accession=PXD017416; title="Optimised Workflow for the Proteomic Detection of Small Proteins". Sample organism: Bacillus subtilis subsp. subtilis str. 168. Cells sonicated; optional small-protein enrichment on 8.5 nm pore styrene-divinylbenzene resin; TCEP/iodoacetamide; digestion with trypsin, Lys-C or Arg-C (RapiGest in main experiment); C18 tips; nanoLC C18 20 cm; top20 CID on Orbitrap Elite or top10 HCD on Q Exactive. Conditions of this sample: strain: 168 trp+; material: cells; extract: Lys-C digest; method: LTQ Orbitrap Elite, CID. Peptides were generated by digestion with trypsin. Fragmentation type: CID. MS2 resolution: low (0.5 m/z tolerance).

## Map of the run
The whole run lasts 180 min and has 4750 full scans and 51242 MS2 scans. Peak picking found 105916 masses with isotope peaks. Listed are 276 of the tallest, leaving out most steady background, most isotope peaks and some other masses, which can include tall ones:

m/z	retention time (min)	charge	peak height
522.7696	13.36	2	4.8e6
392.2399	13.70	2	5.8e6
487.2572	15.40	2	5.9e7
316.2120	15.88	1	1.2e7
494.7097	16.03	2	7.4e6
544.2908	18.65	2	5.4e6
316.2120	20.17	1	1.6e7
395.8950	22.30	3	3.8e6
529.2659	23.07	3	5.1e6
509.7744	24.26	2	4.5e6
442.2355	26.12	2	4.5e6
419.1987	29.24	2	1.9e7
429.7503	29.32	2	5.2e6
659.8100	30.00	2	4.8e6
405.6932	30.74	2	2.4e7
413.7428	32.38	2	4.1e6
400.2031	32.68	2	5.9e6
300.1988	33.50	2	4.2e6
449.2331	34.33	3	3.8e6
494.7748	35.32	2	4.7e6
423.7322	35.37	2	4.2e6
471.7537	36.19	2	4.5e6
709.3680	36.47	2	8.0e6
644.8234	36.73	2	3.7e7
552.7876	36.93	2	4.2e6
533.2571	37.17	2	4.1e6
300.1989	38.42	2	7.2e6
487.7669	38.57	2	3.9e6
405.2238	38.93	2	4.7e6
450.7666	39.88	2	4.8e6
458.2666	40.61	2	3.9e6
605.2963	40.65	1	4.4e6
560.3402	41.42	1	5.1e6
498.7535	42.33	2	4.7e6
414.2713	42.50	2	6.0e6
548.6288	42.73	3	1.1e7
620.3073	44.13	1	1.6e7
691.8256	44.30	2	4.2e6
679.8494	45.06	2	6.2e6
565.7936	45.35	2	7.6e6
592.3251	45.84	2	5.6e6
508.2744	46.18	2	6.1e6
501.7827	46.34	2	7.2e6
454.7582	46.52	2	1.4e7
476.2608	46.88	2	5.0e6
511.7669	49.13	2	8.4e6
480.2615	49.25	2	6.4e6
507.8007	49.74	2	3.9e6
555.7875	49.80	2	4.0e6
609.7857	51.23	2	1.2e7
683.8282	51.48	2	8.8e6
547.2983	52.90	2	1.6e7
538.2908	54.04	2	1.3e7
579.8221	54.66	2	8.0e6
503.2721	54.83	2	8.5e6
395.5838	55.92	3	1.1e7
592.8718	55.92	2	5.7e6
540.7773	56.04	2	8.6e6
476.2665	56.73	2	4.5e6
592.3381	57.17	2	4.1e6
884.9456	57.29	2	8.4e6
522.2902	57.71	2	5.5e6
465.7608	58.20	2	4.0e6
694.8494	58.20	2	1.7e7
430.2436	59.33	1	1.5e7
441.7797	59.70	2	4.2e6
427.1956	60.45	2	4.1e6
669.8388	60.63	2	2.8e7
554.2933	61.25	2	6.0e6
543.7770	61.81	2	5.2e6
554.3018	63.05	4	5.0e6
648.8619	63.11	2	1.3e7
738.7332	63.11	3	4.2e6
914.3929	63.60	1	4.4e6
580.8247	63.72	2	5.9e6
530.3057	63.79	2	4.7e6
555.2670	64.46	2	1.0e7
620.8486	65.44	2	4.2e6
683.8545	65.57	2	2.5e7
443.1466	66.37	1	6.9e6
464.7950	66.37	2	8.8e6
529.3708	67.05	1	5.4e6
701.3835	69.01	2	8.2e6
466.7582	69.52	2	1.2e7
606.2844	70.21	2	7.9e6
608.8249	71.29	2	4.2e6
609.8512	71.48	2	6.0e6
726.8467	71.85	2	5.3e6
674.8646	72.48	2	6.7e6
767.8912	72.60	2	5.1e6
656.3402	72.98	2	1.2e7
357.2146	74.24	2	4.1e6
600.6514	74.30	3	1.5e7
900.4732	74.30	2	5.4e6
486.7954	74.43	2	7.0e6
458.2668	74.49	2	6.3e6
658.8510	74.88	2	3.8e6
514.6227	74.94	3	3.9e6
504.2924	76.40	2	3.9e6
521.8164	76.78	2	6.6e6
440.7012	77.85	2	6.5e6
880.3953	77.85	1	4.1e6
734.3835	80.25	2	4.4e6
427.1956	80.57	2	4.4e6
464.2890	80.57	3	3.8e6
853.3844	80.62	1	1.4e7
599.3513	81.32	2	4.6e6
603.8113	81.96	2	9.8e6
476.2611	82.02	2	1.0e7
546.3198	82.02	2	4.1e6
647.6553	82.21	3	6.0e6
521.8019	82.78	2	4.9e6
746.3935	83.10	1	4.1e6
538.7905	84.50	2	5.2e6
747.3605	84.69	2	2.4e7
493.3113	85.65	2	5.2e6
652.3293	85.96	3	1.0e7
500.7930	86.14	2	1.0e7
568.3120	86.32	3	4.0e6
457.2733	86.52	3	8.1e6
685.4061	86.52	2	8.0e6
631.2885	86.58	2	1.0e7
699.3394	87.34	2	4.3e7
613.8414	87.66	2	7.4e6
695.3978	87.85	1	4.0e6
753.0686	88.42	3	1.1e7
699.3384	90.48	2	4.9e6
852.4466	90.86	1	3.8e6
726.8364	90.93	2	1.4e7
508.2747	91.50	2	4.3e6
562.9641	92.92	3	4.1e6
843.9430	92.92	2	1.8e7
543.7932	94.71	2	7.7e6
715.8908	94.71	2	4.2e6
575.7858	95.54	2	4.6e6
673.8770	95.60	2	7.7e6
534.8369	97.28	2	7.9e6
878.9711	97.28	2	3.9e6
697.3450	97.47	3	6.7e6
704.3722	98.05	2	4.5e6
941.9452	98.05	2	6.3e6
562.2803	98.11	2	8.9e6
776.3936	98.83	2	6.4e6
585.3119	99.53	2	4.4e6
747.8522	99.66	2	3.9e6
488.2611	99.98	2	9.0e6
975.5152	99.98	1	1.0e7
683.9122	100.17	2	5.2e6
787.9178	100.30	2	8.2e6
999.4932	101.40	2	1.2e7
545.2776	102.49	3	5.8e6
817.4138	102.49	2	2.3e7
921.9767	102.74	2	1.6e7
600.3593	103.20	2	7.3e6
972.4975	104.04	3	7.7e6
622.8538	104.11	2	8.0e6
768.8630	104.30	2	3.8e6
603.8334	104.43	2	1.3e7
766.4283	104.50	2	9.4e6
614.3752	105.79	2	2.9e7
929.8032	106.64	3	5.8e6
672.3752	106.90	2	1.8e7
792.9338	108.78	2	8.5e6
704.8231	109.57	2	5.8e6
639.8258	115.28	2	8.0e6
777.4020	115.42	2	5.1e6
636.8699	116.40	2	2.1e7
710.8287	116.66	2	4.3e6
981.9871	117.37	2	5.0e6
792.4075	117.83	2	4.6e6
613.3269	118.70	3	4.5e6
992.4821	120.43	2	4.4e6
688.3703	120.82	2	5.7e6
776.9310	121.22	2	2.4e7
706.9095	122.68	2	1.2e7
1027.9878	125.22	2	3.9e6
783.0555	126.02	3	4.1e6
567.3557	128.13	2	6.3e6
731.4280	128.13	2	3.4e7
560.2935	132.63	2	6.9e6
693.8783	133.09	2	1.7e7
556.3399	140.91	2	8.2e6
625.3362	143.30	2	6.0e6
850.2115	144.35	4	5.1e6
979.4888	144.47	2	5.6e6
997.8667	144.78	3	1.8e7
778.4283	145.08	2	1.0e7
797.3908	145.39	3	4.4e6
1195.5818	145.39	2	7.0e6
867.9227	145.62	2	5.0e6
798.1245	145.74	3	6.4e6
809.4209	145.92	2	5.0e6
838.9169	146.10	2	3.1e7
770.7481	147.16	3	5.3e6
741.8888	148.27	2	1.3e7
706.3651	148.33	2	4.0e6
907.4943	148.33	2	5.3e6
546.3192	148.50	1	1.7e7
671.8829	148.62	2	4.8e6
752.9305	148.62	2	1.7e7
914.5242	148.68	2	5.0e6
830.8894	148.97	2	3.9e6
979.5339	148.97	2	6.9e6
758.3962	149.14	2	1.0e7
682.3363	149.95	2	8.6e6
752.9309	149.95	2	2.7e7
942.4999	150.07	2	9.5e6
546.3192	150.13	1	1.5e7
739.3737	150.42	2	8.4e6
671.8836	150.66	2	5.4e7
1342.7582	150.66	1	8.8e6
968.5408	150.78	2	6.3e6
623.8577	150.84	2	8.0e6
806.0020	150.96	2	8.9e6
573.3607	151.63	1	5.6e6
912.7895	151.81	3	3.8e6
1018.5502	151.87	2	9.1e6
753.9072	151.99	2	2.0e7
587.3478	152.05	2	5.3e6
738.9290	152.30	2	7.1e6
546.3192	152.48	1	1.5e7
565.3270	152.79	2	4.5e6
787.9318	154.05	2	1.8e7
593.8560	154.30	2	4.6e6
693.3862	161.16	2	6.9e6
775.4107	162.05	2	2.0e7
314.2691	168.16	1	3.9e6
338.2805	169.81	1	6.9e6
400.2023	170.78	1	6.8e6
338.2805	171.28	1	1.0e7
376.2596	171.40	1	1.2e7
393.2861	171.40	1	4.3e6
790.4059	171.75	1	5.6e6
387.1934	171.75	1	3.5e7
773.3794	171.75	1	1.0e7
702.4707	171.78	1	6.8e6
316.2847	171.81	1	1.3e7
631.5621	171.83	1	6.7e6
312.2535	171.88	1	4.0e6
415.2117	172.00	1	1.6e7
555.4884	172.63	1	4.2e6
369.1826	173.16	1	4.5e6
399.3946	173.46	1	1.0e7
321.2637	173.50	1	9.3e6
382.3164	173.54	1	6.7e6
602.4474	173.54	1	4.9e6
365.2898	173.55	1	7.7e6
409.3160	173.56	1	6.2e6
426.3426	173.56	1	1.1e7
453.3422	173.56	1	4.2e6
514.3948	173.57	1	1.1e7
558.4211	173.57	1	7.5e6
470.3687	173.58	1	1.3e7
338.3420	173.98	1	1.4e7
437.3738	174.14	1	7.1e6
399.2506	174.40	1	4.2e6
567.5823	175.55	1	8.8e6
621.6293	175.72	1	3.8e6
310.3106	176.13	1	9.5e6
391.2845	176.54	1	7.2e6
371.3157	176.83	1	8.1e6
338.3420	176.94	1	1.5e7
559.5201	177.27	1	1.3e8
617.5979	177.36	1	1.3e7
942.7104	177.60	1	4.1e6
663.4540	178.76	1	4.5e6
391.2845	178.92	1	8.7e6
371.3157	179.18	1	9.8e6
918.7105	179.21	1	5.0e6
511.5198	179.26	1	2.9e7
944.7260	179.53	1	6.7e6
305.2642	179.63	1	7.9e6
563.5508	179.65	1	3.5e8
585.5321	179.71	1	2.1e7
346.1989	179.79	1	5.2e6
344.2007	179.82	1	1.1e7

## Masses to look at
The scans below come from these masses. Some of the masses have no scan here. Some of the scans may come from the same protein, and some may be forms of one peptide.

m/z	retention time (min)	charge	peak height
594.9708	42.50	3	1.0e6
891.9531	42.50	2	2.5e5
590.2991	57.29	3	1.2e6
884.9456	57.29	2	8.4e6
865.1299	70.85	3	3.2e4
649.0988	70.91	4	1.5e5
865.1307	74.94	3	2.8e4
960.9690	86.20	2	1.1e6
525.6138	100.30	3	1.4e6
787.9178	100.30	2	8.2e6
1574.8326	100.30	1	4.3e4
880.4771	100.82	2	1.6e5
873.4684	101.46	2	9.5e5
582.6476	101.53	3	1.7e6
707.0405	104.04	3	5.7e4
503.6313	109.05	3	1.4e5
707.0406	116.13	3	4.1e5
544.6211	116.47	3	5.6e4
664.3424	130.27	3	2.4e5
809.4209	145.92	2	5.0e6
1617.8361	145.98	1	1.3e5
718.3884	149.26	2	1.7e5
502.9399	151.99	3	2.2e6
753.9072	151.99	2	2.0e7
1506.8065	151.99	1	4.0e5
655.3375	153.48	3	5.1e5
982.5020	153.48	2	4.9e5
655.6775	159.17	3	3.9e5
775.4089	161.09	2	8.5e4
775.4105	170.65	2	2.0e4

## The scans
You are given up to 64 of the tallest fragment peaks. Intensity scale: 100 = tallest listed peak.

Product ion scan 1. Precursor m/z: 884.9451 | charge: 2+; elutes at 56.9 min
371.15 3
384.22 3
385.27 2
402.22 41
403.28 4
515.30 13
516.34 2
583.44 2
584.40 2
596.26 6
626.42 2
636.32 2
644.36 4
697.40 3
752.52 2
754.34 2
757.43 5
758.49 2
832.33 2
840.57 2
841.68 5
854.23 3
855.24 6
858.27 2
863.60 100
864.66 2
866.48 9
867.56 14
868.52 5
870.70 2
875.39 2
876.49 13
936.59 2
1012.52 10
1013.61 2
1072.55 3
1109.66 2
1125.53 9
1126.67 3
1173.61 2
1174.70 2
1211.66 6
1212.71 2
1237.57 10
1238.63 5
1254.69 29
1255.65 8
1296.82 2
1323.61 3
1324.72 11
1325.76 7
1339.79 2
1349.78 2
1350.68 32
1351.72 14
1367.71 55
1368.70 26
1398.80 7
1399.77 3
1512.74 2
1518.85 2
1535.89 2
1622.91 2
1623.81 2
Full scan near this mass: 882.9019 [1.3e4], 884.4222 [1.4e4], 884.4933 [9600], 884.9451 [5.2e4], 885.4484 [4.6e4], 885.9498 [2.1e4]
Sequence: [+43.0058]-GRNPQTGEEIEIPASK
How sure: highly likely, 85%
Fragment assignments: 402.22: y4, 515.30: y5, 644.36: y6, 757.43: y7, 1072.55: y10, 1173.61: y11, 1398.80: y13, 1512.74: y14, 371.15: b3, 596.26: b5, 697.40: b6, 754.34: b7, 1012.52: b9, 1125.53: b10, 1254.69: b11, 1367.71: b12, 384.22: y4-H2O, 866.48: b8-NH3, 1237.57: b11-NH3, 1350.68: b12-NH3, 1518.85: b14-NH3, 403.28: y4 13C, 516.34: y5 13C, 758.49: y7 13C, 1013.61: b9 13C, 1126.67: b10 13C, 1174.70: y11 13C, 1238.63: b11-NH3 13C, 1255.65: b11 13C, 1351.72: b12-NH3 13C, 1368.70: b12 13C, 1399.77: y13 13C

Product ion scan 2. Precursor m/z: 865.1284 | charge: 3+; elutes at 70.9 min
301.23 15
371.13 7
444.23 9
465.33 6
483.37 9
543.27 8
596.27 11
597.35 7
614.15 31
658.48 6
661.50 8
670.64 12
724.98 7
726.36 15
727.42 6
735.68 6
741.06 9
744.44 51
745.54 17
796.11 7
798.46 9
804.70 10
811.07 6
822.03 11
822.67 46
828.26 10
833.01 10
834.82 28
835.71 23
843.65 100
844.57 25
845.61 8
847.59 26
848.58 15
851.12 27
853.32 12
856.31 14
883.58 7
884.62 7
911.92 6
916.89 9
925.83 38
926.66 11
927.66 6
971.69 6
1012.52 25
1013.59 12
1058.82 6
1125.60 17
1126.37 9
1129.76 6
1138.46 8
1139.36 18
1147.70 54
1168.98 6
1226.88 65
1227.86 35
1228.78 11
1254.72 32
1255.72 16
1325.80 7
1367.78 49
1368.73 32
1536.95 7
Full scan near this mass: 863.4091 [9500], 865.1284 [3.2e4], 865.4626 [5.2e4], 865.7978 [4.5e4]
Compared with scan 1, the neutral mass is about 824.49 Da heavier. The peaks in common include that scan's b3, b5, b9, b10, b11 and b12. Moved by the same mass: that scan's y4 to 1226.88 (y12 here).
Sequence: [+43.0058]-GRNPQTGEEIEIPASKVPAFKPGK
How sure: more likely than not, 75%
Fragment assignments: 301.23: y3, 744.44: y7, 843.65: y8, 971.69: y9, 1058.82: y10, 1129.76: y11, 1226.88: y12, 614.15: y12²⁺, 670.64: y13²⁺, 856.31: y16²⁺, 371.13: b3, 596.27: b5, 883.58: b8, 1012.52: b9, 1125.60: b10, 1254.72: b11, 1367.78: b12, 925.83: b17²⁺, 745.54: y7 13C, 844.57: y8 13C, 1013.59: b9 13C, 1227.86: y12 13C, 1255.72: b11 13C, 1368.73: b12 13C

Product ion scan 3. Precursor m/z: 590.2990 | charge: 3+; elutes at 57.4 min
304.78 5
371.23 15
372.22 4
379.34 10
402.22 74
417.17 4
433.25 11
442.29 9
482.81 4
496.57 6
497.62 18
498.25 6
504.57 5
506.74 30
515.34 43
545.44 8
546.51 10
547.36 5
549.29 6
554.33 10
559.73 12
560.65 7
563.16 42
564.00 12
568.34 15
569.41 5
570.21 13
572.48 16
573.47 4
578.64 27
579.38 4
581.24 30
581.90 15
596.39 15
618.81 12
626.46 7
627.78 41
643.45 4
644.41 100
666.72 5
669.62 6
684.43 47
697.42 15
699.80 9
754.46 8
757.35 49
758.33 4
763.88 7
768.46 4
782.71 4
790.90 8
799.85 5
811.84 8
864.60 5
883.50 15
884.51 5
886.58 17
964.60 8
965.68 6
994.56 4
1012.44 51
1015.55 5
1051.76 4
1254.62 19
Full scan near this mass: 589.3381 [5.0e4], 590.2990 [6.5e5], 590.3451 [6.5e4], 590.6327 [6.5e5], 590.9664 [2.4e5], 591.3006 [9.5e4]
The same neutral mass as scan 1, at another charge and at about the same time. The peaks in common include that scan's b5, b6, b7, b9, b11, y4, y5 and y6.
Sequence: [+43.0058]-GRNPQTGEEIEIPASK
How sure: more likely than not, 75%
Fragment assignments: 402.22: y4, 515.34: y5, 644.41: y6, 379.34: y7²⁺, 886.58: y8, 1015.55: y9, 699.80: y13²⁺, 371.23: b3, 596.39: b5, 697.42: b6, 754.46: b7, 883.50: b8, 442.29: b8²⁺, 1012.44: b9, 506.74: b9²⁺, 563.16: b10²⁺, 1254.62: b11, 627.78: b11²⁺, 684.43: b12²⁺, 768.46: b14²⁺, 811.84: b15²⁺, 626.46: y6-H2O, 433.25: b8-H2O²⁺, 994.56: b9-H2O, 554.33: b10-H2O²⁺, 618.81: b11-H2O²⁺, 568.34: a5, 757.35: y7 or y14²⁺, 372.22: b3 13C, 884.51: b8 13C

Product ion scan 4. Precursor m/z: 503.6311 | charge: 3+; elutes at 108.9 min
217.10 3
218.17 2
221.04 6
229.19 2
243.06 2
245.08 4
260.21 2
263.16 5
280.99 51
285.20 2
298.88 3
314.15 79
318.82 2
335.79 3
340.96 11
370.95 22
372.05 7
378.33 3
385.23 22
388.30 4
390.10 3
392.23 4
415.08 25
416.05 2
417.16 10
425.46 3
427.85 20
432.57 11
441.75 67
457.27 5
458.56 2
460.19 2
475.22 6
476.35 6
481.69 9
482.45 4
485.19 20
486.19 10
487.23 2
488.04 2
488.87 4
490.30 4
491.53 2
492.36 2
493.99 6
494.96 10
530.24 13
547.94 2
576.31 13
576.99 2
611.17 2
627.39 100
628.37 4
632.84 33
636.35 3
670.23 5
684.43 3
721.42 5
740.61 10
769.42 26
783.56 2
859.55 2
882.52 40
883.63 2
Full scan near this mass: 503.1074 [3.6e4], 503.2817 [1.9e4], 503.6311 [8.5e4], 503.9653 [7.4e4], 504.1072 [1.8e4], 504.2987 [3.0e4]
Sequence: RELALSVLETHLK
How sure: about even, 60%
Fragment assignments: 260.21: y2, 627.39: y5, 314.15: y5²⁺, 740.61: y6, 280.99: y7³⁺, 335.79: b6²⁺, 769.42: b7, 385.23: b7²⁺, 882.52: b8, 441.75: b8²⁺, 370.95: y6²⁺ or y10³⁺, 628.37: y5 13C, 883.63: b8 13C

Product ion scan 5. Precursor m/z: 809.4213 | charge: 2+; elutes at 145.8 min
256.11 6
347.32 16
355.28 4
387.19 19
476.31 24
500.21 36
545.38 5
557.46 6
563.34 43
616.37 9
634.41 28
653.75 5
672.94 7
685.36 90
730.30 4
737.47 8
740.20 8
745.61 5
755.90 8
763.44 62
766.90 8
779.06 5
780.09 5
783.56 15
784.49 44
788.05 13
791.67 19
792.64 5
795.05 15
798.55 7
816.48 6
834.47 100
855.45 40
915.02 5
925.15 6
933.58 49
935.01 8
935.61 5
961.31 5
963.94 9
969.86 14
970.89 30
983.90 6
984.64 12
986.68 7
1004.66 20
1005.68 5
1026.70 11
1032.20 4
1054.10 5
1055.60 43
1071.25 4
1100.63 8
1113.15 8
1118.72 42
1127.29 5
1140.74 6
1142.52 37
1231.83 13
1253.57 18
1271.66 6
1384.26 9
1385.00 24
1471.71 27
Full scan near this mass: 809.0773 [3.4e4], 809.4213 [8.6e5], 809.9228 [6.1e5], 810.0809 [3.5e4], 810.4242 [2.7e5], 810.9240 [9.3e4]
Sequence: [+43.0058]-TELINAVAEASELSK
How sure: highly likely, 90%
Fragment assignments: 347.32: y3, 476.31: y4, 563.34: y5, 634.41: y6, 763.44: y7, 834.47: y8, 933.58: y9, 1004.66: y10, 1118.72: y11, 1231.83: y12, 672.94: y13²⁺, 737.47: y14²⁺, 387.19: b3, 500.21: b4, 685.36: b6, 784.49: b7, 855.45: b8, 984.64: b9, 1055.60: b10, 1142.52: b11, 1271.66: b12, 1471.71: b14, 545.38: y5-H2O, 816.48: y8-H2O, 986.68: y10-H2O, 1100.63: y11-H2O, 256.11: b2-H2O, 1253.57: b12-H2O, 616.37: y6-H2O or y12²⁺, 1005.68: y10 13C

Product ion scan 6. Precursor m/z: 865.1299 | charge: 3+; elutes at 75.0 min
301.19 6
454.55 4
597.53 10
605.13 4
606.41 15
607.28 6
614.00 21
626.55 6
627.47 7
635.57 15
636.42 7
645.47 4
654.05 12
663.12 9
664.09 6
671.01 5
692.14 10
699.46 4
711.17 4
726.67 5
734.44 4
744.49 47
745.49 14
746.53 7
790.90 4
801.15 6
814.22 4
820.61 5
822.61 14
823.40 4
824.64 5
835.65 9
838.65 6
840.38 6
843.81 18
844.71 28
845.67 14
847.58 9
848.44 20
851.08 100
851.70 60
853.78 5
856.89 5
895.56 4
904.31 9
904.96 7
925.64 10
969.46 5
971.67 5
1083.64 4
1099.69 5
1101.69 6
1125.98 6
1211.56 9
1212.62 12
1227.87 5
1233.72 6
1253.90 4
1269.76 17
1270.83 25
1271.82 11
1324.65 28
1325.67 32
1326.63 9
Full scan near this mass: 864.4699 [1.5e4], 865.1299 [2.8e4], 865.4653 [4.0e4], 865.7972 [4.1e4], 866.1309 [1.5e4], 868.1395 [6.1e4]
Sequence: GRNPQTGEEIEIPASK[+43.0058]VPAFKPGK
How sure: less likely, 35%
Fragment assignments: 301.19: y3, 744.49: y7, 1101.69: y10, 1269.76: y12, 635.57: y12²⁺, 692.14: y13²⁺, 840.38: b8, 969.46: b9, 1211.56: b11, 606.41: b11²⁺, 1324.65: b12, 663.12: b12²⁺, 925.64: b17²⁺, 654.05: b12-H2O²⁺, 745.49: y7 13C

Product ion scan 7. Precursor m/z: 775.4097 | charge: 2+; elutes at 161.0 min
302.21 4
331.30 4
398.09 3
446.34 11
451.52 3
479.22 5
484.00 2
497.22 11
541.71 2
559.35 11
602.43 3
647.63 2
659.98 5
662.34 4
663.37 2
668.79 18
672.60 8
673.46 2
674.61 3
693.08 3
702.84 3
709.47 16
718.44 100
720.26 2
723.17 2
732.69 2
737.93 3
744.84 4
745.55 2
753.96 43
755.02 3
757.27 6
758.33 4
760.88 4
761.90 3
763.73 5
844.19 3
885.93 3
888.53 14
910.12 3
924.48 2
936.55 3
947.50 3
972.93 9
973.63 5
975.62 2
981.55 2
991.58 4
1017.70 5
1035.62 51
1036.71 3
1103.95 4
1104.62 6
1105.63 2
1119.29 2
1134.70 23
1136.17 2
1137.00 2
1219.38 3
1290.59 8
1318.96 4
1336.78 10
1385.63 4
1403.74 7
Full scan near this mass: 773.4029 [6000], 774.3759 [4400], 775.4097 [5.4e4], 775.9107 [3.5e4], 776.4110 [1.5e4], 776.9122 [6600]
Sequence: [+43.0058]-AVDSVFDTILDALK
How sure: more likely than not, 80%
Fragment assignments: 331.30: y3, 446.34: y4, 559.35: y5, 672.60: y6, 888.53: y8, 1035.62: y9, 1134.70: y10, 1336.78: y12, 668.79: y12²⁺, 718.44: y13²⁺, 662.34: b6, 991.58: b9, 1104.62: b10, 1290.59: b12, 1403.74: b13, 1017.70: y9-H2O, 709.47: y13-H2O²⁺, 497.22: b5-H2O, 663.37: b6 13C, 673.46: y6 13C, 1036.71: y9 13C, 1105.63: b10 13C

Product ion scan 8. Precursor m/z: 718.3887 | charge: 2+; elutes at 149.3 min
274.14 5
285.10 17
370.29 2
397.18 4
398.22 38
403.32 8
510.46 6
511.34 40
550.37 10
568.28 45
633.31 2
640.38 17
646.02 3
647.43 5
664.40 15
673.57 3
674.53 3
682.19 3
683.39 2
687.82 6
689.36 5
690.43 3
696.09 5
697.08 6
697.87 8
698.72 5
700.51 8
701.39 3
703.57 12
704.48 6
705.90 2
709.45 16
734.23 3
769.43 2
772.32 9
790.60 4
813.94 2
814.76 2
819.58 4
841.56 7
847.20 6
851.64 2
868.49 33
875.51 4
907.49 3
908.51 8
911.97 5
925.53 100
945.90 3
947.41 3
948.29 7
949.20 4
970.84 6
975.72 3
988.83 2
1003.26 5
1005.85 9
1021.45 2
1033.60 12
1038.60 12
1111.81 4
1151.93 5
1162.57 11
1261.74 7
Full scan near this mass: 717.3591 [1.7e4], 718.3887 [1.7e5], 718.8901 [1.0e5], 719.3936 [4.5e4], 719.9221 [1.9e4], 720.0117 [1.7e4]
Sequence: [+43.0058]-IQLIGFGNFEVR
How sure: highly likely, 90%
Fragment assignments: 274.14: y2, 403.32: y3, 664.40: y5, 868.49: y7, 925.53: y8, 1038.60: y9, 640.38: y11²⁺, 285.10: b2, 398.22: b3, 511.34: b4, 568.28: b5, 772.32: b7, 1033.60: b9, 1162.57: b10, 647.43: y5-NH3, 907.49: y8-H2O, 908.51: y8-NH3, 370.29: a3, 550.37: y4 or b5-H2O, 709.45: parent-H2O²⁺

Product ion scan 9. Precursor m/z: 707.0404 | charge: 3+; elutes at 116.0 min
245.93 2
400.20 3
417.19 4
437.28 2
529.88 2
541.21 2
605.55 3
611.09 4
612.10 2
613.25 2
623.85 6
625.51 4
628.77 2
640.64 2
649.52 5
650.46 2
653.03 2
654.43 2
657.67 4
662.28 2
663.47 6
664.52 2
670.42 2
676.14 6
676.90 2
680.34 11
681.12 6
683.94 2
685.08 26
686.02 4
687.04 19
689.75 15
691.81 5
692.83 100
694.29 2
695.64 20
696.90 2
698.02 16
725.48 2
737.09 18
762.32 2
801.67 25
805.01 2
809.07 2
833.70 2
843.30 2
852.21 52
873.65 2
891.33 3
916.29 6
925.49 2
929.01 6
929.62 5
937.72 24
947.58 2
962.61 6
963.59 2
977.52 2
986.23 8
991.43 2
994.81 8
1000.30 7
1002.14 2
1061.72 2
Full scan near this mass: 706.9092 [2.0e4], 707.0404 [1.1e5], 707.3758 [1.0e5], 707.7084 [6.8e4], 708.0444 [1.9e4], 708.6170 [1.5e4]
Sequence: MNK[+43.0058]TELINAVAEASELSKK
How sure: more likely than not, 70%
Other contenders: [+43.0058]-MNKTELINAVAEASELSKK - less likely, 20%
Fragment assignments for the first candidate: 762.32: y7, 962.61: y9, 623.85: y12²⁺, 680.34: y13²⁺, 737.09: y14²⁺, 801.67: y15²⁺, 852.21: y16²⁺, 937.72: y17²⁺, 994.81: y18²⁺, 417.19: b3, 400.20: b3-NH3, 963.59: y9 13C

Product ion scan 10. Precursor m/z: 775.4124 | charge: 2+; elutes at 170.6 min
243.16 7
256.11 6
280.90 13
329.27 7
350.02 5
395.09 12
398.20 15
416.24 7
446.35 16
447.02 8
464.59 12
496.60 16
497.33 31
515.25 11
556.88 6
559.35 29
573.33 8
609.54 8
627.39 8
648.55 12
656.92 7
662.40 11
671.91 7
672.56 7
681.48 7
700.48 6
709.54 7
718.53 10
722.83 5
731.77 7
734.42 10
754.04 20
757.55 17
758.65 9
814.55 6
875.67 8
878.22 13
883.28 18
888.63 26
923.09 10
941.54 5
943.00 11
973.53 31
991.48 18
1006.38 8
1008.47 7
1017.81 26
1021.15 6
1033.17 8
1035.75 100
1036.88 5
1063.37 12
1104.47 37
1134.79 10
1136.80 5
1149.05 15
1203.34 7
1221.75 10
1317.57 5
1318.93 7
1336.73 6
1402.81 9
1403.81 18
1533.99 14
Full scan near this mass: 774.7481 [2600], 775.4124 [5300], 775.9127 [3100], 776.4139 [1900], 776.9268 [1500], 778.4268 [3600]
Sequence: [+43.0058]-AVDSVFDTILDALK
How sure: highly likely, 90%
Fragment assignments: 446.35: y4, 559.35: y5, 672.56: y6, 888.63: y8, 1035.75: y9, 1134.79: y10, 1221.75: y11, 1336.73: y12, 718.53: y13²⁺, 329.27: b3, 416.24: b4, 515.25: b5, 662.40: b6, 878.22: b8, 991.48: b9, 1104.47: b10, 1403.81: b13, 243.16: y2-NH3, 1318.93: y12-H2O, 709.54: y13-H2O²⁺, 398.20: b4-H2O, 497.33: b5-H2O, 973.53: b9-H2O, 1036.88: y9 13C

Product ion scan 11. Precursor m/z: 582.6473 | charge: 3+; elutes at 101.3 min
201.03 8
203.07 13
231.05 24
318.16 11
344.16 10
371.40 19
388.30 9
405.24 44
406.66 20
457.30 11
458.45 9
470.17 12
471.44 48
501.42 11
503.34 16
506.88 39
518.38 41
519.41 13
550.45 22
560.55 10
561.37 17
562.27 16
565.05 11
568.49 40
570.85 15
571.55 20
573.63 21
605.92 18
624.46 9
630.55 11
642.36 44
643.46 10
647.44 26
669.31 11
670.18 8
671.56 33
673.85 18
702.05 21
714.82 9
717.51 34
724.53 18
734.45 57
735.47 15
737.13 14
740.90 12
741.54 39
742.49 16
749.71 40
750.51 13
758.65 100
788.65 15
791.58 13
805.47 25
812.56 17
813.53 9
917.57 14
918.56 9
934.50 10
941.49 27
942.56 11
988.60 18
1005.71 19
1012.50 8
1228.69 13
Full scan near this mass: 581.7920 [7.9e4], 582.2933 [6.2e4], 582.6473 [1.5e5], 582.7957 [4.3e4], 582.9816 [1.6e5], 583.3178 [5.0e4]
Sequence: TELINAVAEASELSK[+43.0058]K
How sure: highly likely, 90%
Fragment assignments: 318.16: y2, 405.24: y3, 518.38: y4, 647.44: y5, 734.45: y6, 805.47: y7, 934.50: y8, 1005.71: y9, 503.34: y9²⁺, 702.05: y13²⁺, 758.65: y14²⁺, 231.05: b2, 344.16: b3, 457.30: b4, 642.36: b6, 741.54: b7, 812.56: b8, 941.49: b9, 471.44: b9²⁺, 1012.50: b10, 506.88: b10²⁺, 550.45: b11²⁺, 1228.69: b12, 671.56: b13²⁺, 714.82: b14²⁺, 388.30: y3-NH3, 624.46: b6-H2O, 605.92: b12-H2O²⁺, 791.58: b15-H2O²⁺, 203.07: a2 or y3²⁺, 519.41: y4 13C, 643.46: b6 13C, 735.47: y6 13C, 742.49: b7 13C, 813.53: b8 13C, 942.56: b9 13C

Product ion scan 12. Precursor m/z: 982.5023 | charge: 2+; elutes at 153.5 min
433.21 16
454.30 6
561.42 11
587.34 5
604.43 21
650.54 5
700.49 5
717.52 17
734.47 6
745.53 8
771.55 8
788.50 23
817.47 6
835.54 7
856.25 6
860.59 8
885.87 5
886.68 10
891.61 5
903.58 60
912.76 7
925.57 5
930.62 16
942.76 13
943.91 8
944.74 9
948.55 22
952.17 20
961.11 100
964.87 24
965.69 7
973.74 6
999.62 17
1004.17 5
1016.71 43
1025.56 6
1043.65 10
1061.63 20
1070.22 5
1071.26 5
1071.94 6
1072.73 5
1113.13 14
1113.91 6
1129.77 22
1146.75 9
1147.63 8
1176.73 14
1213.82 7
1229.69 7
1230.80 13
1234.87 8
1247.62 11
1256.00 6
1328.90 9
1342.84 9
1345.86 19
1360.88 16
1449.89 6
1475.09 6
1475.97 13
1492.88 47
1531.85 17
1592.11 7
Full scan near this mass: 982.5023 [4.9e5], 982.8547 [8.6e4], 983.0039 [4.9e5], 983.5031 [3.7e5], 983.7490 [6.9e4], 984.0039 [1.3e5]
Sequence: AVDSVFDTILDALK[+43.0058]NGDK
How sure: highly likely, 90%
Fragment assignments: 433.21: y4, 604.43: y5, 717.52: y6, 788.50: y7, 903.58: y8, 1016.71: y9, 1129.77: y10, 1230.80: y11, 1345.86: y12, 1492.88: y13, 734.47: b7, 835.54: b8, 948.55: b9, 1061.63: b10, 1176.73: b11, 1247.62: b12, 1360.88: b13, 1531.85: b14, 587.34: y5-NH3, 700.49: y6-NH3, 771.55: y7-NH3, 999.62: y9-NH3, 1213.82: y11-NH3, 454.30: b5-H2O, 817.47: b8-H2O, 930.62: b9-H2O, 1043.65: b10-H2O, 1229.69: b12-H2O, 1342.84: b13-H2O, 973.74: parent-H2O²⁺

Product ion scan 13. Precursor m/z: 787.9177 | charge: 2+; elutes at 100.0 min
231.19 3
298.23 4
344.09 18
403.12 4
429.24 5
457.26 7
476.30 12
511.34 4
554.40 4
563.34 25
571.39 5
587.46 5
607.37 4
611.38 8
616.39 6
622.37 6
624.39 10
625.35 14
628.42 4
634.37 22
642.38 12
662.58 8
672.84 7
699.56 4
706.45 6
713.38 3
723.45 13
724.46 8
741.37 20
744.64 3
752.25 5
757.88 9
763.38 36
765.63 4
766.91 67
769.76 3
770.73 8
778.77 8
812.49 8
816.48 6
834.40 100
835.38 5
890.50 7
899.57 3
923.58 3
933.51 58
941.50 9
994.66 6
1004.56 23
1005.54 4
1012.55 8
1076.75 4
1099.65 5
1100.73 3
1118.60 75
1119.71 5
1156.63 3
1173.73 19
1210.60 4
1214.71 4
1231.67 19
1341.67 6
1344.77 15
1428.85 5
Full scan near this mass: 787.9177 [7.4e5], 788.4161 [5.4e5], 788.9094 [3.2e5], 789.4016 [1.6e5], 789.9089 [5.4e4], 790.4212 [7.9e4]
Relative to scan 5, this peptide measures about 43.01 Da lighter. The peaks in common include scan 5's y6, y7, y8, y9, y10, y11, y12 and y13²⁺. Shifted by that mass: scan 5's b3 to 344.09, b4 to 457.26, b6 to 642.38, b7 to 741.37, b8 to 812.49.
Sequence: TELINAVAEASELSK
How sure: almost certain, 99%
Fragment assignments: 476.30: y4, 563.34: y5, 634.37: y6, 763.38: y7, 834.40: y8, 933.51: y9, 1004.56: y10, 1118.60: y11, 1231.67: y12, 1344.77: y13, 672.84: y13²⁺, 231.19: b2, 344.09: b3, 457.26: b4, 571.39: b5, 642.38: b6, 741.37: b7, 812.49: b8, 941.50: b9, 1012.55: b10, 1099.65: b11, 1341.67: b13, 1428.85: b14, 816.48: y8-H2O, 1214.71: y12-NH3, 554.40: b5-NH3, 624.39: b6-H2O, 625.35: b6-NH3, 723.45: b7-H2O, 923.58: b9-H2O, 994.66: b10-H2O, 1210.60: b12-H2O, 429.24: a4, 778.77: parent-H2O²⁺, 835.38: y8 13C, 1005.54: y10 13C, 1100.73: b11 13C, 1119.71: y11 13C

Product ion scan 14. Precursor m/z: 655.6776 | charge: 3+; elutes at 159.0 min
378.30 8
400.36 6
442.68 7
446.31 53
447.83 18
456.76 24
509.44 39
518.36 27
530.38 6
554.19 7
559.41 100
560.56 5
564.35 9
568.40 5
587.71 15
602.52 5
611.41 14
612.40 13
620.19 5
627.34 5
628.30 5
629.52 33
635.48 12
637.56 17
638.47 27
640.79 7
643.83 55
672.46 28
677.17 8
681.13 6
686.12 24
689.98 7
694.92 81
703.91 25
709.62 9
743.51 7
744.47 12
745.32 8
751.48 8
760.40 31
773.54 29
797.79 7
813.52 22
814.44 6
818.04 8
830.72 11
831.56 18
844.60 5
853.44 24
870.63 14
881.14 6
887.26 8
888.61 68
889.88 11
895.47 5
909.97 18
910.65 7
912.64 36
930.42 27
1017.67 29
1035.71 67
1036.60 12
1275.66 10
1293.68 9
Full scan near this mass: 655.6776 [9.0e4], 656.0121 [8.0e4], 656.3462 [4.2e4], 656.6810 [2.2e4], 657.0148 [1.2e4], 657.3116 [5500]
Compared with scan 10, the neutral mass is about 415.20 Da heavier. The peaks in common include that scan's y4, y5, y6, y8 and y9. Shifted by that mass: that scan's b3 to 744.47 (b7 here), b4 to 831.56 (b8 here), b5 to 930.42 (b9 here), b8 to 1293.68 (b12 here).
Sequence: DATK[+43.0058]AVDSVFDTILDALK
How sure: more likely than not, 70%
Other contenders: [+43.0058]-DATKAVDSVFDTILDALK - less likely, 10%
Fragment assignments for the first candidate: 446.31: y4, 559.41: y5, 672.46: y6, 773.54: y7, 888.61: y8, 1035.71: y9, 518.36: y9²⁺, 889.88: y16²⁺, 530.38: b5, 629.52: b6, 744.47: b7, 831.56: b8, 930.42: b9, 1293.68: b12, 703.91: b13²⁺, 760.40: b14²⁺, 818.04: b15²⁺, 853.44: b16²⁺, 909.97: b17²⁺, 870.63: y8-H2O, 1017.67: y9-H2O, 509.44: y9-H2O²⁺, 602.52: y11-H2O²⁺, 709.62: y13-H2O²⁺, 830.72: y15-H2O²⁺, 881.14: y16-H2O²⁺, 813.52: b8-H2O, 456.76: b9-H2O²⁺, 1275.66: b12-H2O, 638.47: b12-H2O²⁺, 694.92: b13-H2O²⁺, 751.48: b14-H2O²⁺, 844.60: b16-H2O²⁺, 611.41: y11²⁺ or b6-H2O, 560.56: y5 13C, 1036.60: y9 13C

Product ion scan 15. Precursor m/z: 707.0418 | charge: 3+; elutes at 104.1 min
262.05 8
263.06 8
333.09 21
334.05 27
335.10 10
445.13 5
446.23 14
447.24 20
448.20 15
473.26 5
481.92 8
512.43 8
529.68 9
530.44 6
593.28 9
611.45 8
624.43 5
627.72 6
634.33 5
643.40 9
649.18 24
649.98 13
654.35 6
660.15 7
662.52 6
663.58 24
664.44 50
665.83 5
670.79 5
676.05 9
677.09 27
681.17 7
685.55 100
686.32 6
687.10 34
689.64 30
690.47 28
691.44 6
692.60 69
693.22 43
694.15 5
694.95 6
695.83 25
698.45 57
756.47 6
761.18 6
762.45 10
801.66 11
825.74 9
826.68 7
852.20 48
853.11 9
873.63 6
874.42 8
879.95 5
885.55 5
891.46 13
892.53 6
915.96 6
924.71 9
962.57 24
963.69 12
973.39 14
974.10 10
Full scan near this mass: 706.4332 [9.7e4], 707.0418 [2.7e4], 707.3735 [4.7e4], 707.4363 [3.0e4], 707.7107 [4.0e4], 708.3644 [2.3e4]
Sequence: [+43.0058]-MNKTELINAVAEASELSKK
How sure: less likely, 35%
Fragment assignments: 762.45: y7, 891.46: y8, 446.23: y8²⁺, 962.57: y9, 481.92: y9²⁺, 801.66: y15²⁺, 852.20: y16²⁺, 915.96: y17²⁺, 973.39: y18²⁺, 649.18: y18³⁺, 529.68: b9²⁺, 874.42: y8-NH3, 892.53: y8 13C, 963.69: y9 13C

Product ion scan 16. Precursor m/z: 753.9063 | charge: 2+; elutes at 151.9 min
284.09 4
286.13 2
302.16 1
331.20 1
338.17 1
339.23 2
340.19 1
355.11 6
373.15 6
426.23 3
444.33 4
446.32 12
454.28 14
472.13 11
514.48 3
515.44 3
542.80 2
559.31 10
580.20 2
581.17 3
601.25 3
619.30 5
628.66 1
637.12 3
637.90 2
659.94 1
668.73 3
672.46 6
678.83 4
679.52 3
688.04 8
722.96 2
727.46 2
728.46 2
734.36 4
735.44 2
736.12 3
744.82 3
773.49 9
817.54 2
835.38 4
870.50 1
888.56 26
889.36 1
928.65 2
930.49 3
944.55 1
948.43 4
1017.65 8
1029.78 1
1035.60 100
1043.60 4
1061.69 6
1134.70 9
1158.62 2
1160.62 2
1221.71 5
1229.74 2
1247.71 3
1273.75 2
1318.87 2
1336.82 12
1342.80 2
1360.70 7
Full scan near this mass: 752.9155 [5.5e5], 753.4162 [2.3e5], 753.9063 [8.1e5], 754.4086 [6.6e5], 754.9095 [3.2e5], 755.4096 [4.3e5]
Compared with scan 10, the neutral mass is about 43.01 Da lighter. Recurring here: scan 10's y4, y5, y6, y8, y9, y10, y11 and y12. Shifted by that mass: that scan's b4 to 373.15, b5 to 472.13, b6 to 619.30, b8 to 835.38, b9 to 948.43.
Sequence: AVDSVFDTILDALK
How sure: almost certain, 99%
Fragment assignments: 446.32: y4, 559.31: y5, 672.46: y6, 773.49: y7, 888.56: y8, 1035.60: y9, 1134.70: y10, 1221.71: y11, 1336.82: y12, 373.15: b4, 472.13: b5, 619.30: b6, 734.36: b7, 835.38: b8, 948.43: b9, 1061.69: b10, 1247.71: b12, 1360.70: b13, 1017.65: y9-H2O, 355.11: b4-H2O, 454.28: b5-H2O, 601.25: b6-H2O, 930.49: b9-H2O, 1043.60: b10-H2O, 1158.62: b11-H2O, 444.33: a5, 735.44: b7 13C, 889.36: y8 13C

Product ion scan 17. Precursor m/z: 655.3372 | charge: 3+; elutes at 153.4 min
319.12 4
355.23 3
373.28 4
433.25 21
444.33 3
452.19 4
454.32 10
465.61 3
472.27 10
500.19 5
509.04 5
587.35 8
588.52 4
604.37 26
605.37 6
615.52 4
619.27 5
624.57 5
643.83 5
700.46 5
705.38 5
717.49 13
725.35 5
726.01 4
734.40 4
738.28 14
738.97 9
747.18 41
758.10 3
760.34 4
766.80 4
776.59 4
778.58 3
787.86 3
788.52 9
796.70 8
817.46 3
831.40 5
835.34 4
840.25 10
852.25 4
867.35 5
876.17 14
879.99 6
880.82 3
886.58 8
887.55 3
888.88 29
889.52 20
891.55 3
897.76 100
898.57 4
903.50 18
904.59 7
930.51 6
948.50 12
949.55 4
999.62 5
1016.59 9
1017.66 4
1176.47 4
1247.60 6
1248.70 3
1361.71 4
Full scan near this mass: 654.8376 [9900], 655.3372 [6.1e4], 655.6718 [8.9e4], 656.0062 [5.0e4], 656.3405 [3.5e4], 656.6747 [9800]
The same neutral mass as scan 12, in a different charge state and at about the same time. Recurring here: that scan's b9, b12, y4, y5, y6, y7, y8 and y9.
Sequence: AVDSVFDTILDALK[+43.0058]NGDK
How sure: highly likely, 90%
Fragment assignments: 319.12: y3, 433.25: y4, 604.37: y5, 717.49: y6, 788.52: y7, 903.50: y8, 1016.59: y9, 509.04: y9²⁺, 747.18: y13²⁺, 796.70: y14²⁺, 840.25: y15²⁺, 897.76: y16²⁺, 373.28: b4, 472.27: b5, 619.27: b6, 734.40: b7, 835.34: b8, 948.50: b9, 1247.60: b12, 587.35: y5-NH3, 700.46: y6-NH3, 355.23: b4-H2O, 454.32: b5-H2O, 817.46: b8-H2O, 930.51: b9-H2O, 444.33: a5, 605.37: y5 13C, 904.59: y8 13C, 949.55: b9 13C, 1017.66: y9 13C, 1248.70: b12 13C

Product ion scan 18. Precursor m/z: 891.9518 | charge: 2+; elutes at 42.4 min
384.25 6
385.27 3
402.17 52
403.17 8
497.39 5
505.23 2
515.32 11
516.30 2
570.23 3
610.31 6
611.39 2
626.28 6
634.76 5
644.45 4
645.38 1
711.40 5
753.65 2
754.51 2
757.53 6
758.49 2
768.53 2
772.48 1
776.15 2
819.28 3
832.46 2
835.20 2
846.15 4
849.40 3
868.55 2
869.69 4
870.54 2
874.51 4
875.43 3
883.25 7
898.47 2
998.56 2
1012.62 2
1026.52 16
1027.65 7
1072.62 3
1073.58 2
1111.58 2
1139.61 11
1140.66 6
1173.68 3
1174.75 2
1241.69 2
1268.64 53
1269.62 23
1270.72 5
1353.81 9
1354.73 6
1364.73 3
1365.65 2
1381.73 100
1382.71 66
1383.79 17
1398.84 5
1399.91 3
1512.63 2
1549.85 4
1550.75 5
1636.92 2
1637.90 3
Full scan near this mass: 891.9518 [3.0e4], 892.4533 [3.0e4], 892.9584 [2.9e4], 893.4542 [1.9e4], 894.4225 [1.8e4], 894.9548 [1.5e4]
Relative to scan 1, this peptide measures about 14.01 Da heavier. The peaks in common include that scan's y4, y5, y6, y7, y10, y11 and y13. Moved by the same mass: scan 1's b5 to 610.31, b6 to 711.40, b9 to 1026.52, b10 to 1139.61, b11 to 1268.64.
Sequence: [+57.0215]-GRNPQTGEEIEIPASK
How sure: highly likely, 85%
Fragment assignments: 402.17: y4, 515.32: y5, 644.45: y6, 757.53: y7, 1072.62: y10, 1173.68: y11, 1398.84: y13, 835.20: y15²⁺, 610.31: b5, 711.40: b6, 1026.52: b9, 1139.61: b10, 1268.64: b11, 1381.73: b12, 1549.85: b14, 1636.92: b15, 384.25: y4-H2O, 497.39: y5-H2O, 868.55: y8-H2O, 1364.73: b12-NH3, 1111.58: a10, 1353.81: a12, 403.17: y4 13C, 516.30: y5 13C, 611.39: b5 13C, 645.38: y6 13C, 758.49: y7 13C, 1027.65: b9 13C, 1073.58: y10 13C, 1140.66: b10 13C, 1174.75: y11 13C, 1269.62: b11 13C, 1365.65: b12-NH3 13C, 1382.71: b12 13C, 1399.91: y13 13C, 1550.75: b14 13C

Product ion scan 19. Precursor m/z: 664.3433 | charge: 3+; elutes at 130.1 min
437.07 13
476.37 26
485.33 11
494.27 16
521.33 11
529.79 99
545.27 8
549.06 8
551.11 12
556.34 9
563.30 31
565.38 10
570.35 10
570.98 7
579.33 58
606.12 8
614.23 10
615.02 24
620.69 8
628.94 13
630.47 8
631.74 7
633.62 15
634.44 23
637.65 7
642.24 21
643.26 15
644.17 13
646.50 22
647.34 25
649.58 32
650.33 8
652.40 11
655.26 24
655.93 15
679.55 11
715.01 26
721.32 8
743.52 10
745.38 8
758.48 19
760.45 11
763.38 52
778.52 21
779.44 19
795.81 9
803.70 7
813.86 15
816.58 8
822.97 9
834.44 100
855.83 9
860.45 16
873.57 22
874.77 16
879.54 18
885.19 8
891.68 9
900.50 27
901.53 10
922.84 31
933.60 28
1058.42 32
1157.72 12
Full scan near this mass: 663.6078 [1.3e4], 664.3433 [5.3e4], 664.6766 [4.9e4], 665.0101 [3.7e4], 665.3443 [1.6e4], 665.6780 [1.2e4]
Compared with scan 5, this peptide measures about 373.18 Da heavier. The peaks in common include scan 5's y4, y5, y6, y7, y8 and y9. Moved by the same mass: that scan's b3 to 760.45 (b6 here), b4 to 873.57 (b7 here), b6 to 1058.42 (b9 here), b7 to 1157.72 (b10 here).
Sequence: [+43.0058]-MNKTELINAVAEASELSK
How sure: more likely than not, 65%
Other contenders: MNK[+43.0058]TELINAVAEASELSK - less likely, 10%
Fragment assignments for the first candidate: 476.37: y4, 563.30: y5, 634.44: y6, 763.38: y7, 834.44: y8, 933.60: y9, 647.34: b5, 760.45: b6, 873.57: b7, 1058.42: b9, 529.79: b9²⁺, 1157.72: b10, 579.33: b10²⁺, 615.02: b11²⁺, 679.55: b12²⁺, 715.01: b13²⁺, 758.48: b14²⁺, 822.97: b15²⁺, 879.54: b16²⁺, 922.84: b17²⁺, 745.38: y7-H2O, 816.58: y8-H2O

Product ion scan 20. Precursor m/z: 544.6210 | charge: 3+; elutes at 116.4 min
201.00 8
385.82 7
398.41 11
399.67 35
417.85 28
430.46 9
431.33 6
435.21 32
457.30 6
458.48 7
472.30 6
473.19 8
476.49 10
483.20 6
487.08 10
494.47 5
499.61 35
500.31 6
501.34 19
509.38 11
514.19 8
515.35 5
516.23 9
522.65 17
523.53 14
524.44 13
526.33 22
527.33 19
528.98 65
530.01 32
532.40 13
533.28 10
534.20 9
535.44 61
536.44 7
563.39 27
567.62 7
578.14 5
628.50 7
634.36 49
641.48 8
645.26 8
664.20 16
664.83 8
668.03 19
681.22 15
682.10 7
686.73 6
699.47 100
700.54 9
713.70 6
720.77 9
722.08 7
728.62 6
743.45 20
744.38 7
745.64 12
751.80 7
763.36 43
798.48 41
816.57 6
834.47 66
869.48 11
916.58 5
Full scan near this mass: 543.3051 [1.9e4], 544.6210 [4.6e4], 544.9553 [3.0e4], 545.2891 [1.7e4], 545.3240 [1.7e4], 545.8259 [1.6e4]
Relative to scan 13, this peptide measures about 57.02 Da heavier. Shared peaks include that scan's y5, y6, y7 and y8. Shifted by that mass: scan 13's b4 to 514.19, b5 to 628.50, b6 to 699.47, b7 to 798.48, b8 to 869.48.
Sequence: [+57.0215]-TELINAVAEASELSK
How sure: about even, 55%
Fragment assignments: 563.39: y5, 634.36: y6, 763.36: y7, 834.47: y8, 417.85: y8²⁺, 514.19: b4, 628.50: b5, 699.47: b6, 798.48: b7, 399.67: b7²⁺, 869.48: b8, 435.21: b8²⁺, 499.61: b9²⁺, 535.44: b10²⁺, 743.45: b14²⁺, 526.33: b10-H2O²⁺, 700.54: b6 13C

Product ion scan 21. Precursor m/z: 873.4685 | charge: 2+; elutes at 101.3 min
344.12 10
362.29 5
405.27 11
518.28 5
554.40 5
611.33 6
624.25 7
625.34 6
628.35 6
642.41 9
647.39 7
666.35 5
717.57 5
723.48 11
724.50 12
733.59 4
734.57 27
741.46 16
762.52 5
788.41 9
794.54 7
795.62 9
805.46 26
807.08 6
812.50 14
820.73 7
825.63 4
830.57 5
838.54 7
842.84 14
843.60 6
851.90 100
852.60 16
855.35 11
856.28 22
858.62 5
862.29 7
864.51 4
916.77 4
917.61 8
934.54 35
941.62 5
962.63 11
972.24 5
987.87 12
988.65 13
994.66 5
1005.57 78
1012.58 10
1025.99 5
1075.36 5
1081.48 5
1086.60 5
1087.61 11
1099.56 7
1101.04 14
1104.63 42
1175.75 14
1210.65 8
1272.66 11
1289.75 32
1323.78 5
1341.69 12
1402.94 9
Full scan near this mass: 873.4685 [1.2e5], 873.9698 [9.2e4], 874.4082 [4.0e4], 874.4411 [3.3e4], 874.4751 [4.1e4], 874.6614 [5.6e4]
Same neutral mass as scan 11, in a different charge state and at about the same time. The peaks in common include scan 11's b10, y3, y4, y5, y6, y7, y8 and y9.
Sequence: TELINAVAEASELSK[+43.0058]K
How sure: highly likely, 90%
Fragment assignments: 405.27: y3, 518.28: y4, 647.39: y5, 734.57: y6, 805.46: y7, 934.54: y8, 1005.57: y9, 1104.63: y10, 1175.75: y11, 1289.75: y12, 1402.94: y13, 344.12: b3, 642.41: b6, 741.46: b7, 812.50: b8, 941.62: b9, 1012.58: b10, 1099.56: b11, 1341.69: b13, 788.41: y7-NH3, 1086.60: y10-H2O, 1087.61: y10-NH3, 1272.66: y12-NH3, 554.40: b5-NH3, 624.25: b6-H2O, 723.48: b7-H2O, 724.50: b7-NH3, 794.54: b8-H2O, 994.66: b10-H2O, 1210.65: b12-H2O, 1323.78: b13-H2O, 864.51: parent-H2O²⁺

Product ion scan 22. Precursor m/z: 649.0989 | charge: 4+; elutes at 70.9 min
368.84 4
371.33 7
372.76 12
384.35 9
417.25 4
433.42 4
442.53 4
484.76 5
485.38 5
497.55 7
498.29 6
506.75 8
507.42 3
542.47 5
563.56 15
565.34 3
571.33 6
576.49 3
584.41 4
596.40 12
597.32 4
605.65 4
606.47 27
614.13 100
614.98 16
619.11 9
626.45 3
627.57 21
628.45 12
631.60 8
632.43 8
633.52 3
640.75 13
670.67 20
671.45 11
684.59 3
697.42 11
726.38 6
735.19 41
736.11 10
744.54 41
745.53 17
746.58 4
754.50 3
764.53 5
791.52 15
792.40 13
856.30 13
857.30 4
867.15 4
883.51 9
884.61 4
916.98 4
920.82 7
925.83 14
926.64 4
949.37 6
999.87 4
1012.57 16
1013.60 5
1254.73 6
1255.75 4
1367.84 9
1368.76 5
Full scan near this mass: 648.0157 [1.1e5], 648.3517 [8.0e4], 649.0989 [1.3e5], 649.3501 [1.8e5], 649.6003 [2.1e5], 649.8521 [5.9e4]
Compared with scan 1, this peptide measures about 824.49 Da heavier. The peaks in common include that scan's b3, b5, b6, b7, b9, b11 and b12.
Sequence: [+43.0058]-GRNPQTGEEIEIPASKVPAFKPGK
How sure: highly likely, 85%
Fragment assignments: 576.49: y5, 744.54: y7, 372.76: y7²⁺, 614.13: y12²⁺, 670.67: y13²⁺, 735.19: y14²⁺, 791.52: y15²⁺, 856.30: y16²⁺, 920.82: y17²⁺, 949.37: y18²⁺, 999.87: y19²⁺, 371.33: b3, 596.40: b5, 697.42: b6, 754.50: b7, 883.51: b8, 1012.57: b9, 563.56: b10²⁺, 1254.73: b11, 1367.84: b12, 684.59: b12²⁺, 925.83: b17²⁺, 597.32: b5 13C, 745.53: y7 13C, 884.61: b8 13C, 1013.60: b9 13C, 1255.75: b11 13C, 1368.76: b12 13C

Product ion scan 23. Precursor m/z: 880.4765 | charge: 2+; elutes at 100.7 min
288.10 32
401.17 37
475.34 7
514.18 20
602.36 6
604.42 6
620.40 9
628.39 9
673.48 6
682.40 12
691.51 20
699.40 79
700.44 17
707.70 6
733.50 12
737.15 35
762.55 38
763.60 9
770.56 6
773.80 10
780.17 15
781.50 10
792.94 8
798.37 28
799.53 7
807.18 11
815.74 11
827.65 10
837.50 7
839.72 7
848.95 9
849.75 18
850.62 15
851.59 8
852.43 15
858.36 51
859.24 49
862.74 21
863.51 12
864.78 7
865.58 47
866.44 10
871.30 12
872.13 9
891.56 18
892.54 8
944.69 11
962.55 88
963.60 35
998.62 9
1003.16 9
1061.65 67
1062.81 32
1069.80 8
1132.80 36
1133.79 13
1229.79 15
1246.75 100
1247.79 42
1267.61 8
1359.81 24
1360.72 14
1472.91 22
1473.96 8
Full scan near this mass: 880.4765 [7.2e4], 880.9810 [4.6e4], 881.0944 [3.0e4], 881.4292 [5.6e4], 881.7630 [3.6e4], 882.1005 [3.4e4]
Sequence: [+57.0215]-TELINAVAEASELSKK
How sure: about even, 55%
Other contenders: TE[+57.0215]LINAVAEASELSKK - less likely, 15%
Fragment assignments for the first candidate: 475.34: y4, 604.42: y5, 691.51: y6, 762.55: y7, 891.56: y8, 962.55: y9, 1061.65: y10, 1132.80: y11, 1246.75: y12, 1359.81: y13, 1472.91: y14, 737.15: y14²⁺, 288.10: b2, 401.17: b3, 628.39: b5, 699.40: b6, 798.37: b7, 998.62: b9, 1069.80: b10, 673.48: y6-H2O, 1229.79: y12-NH3, 682.40: b6-NH3, 781.50: b7-NH3, 852.43: b8-NH3, 1267.61: b12-H2O, 770.56: a7, 700.44: b6 13C, 763.60: y7 13C, 799.53: b7 13C, 892.54: y8 13C, 963.60: y9 13C, 1062.81: y10 13C, 1133.79: y11 13C, 1247.79: y12 13C, 1360.72: y13 13C, 1473.96: y14 13C

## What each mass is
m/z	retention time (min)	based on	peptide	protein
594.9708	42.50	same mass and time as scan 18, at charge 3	[+57.0215]-GRNPQTGEEIEIPASK	hbs
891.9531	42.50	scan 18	[+57.0215]-GRNPQTGEEIEIPASK	hbs
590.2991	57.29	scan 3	[+43.0058]-GRNPQTGEEIEIPASK (uncertain)	hbs, if the peptide is right
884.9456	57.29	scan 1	[+43.0058]-GRNPQTGEEIEIPASK	hbs
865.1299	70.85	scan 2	[+43.0058]-GRNPQTGEEIEIPASKVPAFKPGK (uncertain)	hbs, if the peptide is right
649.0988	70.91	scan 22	[+43.0058]-GRNPQTGEEIEIPASKVPAFKPGK	hbs
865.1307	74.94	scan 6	GRNPQTGEEIEIPASK[+43.0058]VPAFKPGK (only a guess)	hbs, if the peptide is right
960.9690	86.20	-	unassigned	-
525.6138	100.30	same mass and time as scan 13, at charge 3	TELINAVAEASELSK	hbs
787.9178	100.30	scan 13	TELINAVAEASELSK	hbs
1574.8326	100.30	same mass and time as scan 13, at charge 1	TELINAVAEASELSK	hbs
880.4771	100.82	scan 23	[+57.0215]-TELINAVAEASELSKK (uncertain)	hbs, if the peptide is right
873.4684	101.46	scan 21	TELINAVAEASELSK[+43.0058]K	hbs
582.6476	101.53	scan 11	TELINAVAEASELSK[+43.0058]K	hbs
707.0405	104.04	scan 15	[+43.0058]-MNKTELINAVAEASELSKK (only a guess)	hbs, if the peptide is right
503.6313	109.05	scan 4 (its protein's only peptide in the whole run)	RELALSVLETHLK (uncertain)	PLP-dependent aminotransferase family protein (A0A8I2B5J6), if the peptide is right (rests on one peptide)
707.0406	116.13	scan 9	MNK[+43.0058]TELINAVAEASELSKK (site uncertain)	hbs
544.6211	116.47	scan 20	[+57.0215]-TELINAVAEASELSK (uncertain)	hbs, if the peptide is right
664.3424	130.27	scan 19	[+43.0058]-MNKTELINAVAEASELSK (uncertain)	hbs, if the peptide is right
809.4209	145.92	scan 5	[+43.0058]-TELINAVAEASELSK	hbs
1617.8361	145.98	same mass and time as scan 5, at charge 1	[+43.0058]-TELINAVAEASELSK	hbs
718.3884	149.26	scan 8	[+43.0058]-IQLIGFGNFEVR	hbs
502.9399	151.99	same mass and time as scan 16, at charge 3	AVDSVFDTILDALK	hbs
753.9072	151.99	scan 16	AVDSVFDTILDALK	hbs
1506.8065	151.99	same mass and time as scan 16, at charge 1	AVDSVFDTILDALK	hbs
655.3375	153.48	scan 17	AVDSVFDTILDALK[+43.0058]NGDK	hbs
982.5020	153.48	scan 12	AVDSVFDTILDALK[+43.0058]NGDK	hbs
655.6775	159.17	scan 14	DATK[+43.0058]AVDSVFDTILDALK (uncertain)	hbs, if the peptide is right
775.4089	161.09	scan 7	[+43.0058]-AVDSVFDTILDALK (uncertain)	hbs, if the peptide is right
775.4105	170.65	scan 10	[+43.0058]-AVDSVFDTILDALK	hbs

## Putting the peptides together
- Scans 1, 5, 8, 9, 10, 11, 12, 13, 16, 17, 18, 21 and 22: 8 peptides of DNA-binding protein HU 1 (hbs, P08821). These scans cover residues 1-19, 24-53 and 60-83 of its 92 residues. Scans 2, 3, 6, 7, 14, 15, 19, 20 and 23 may belong here too.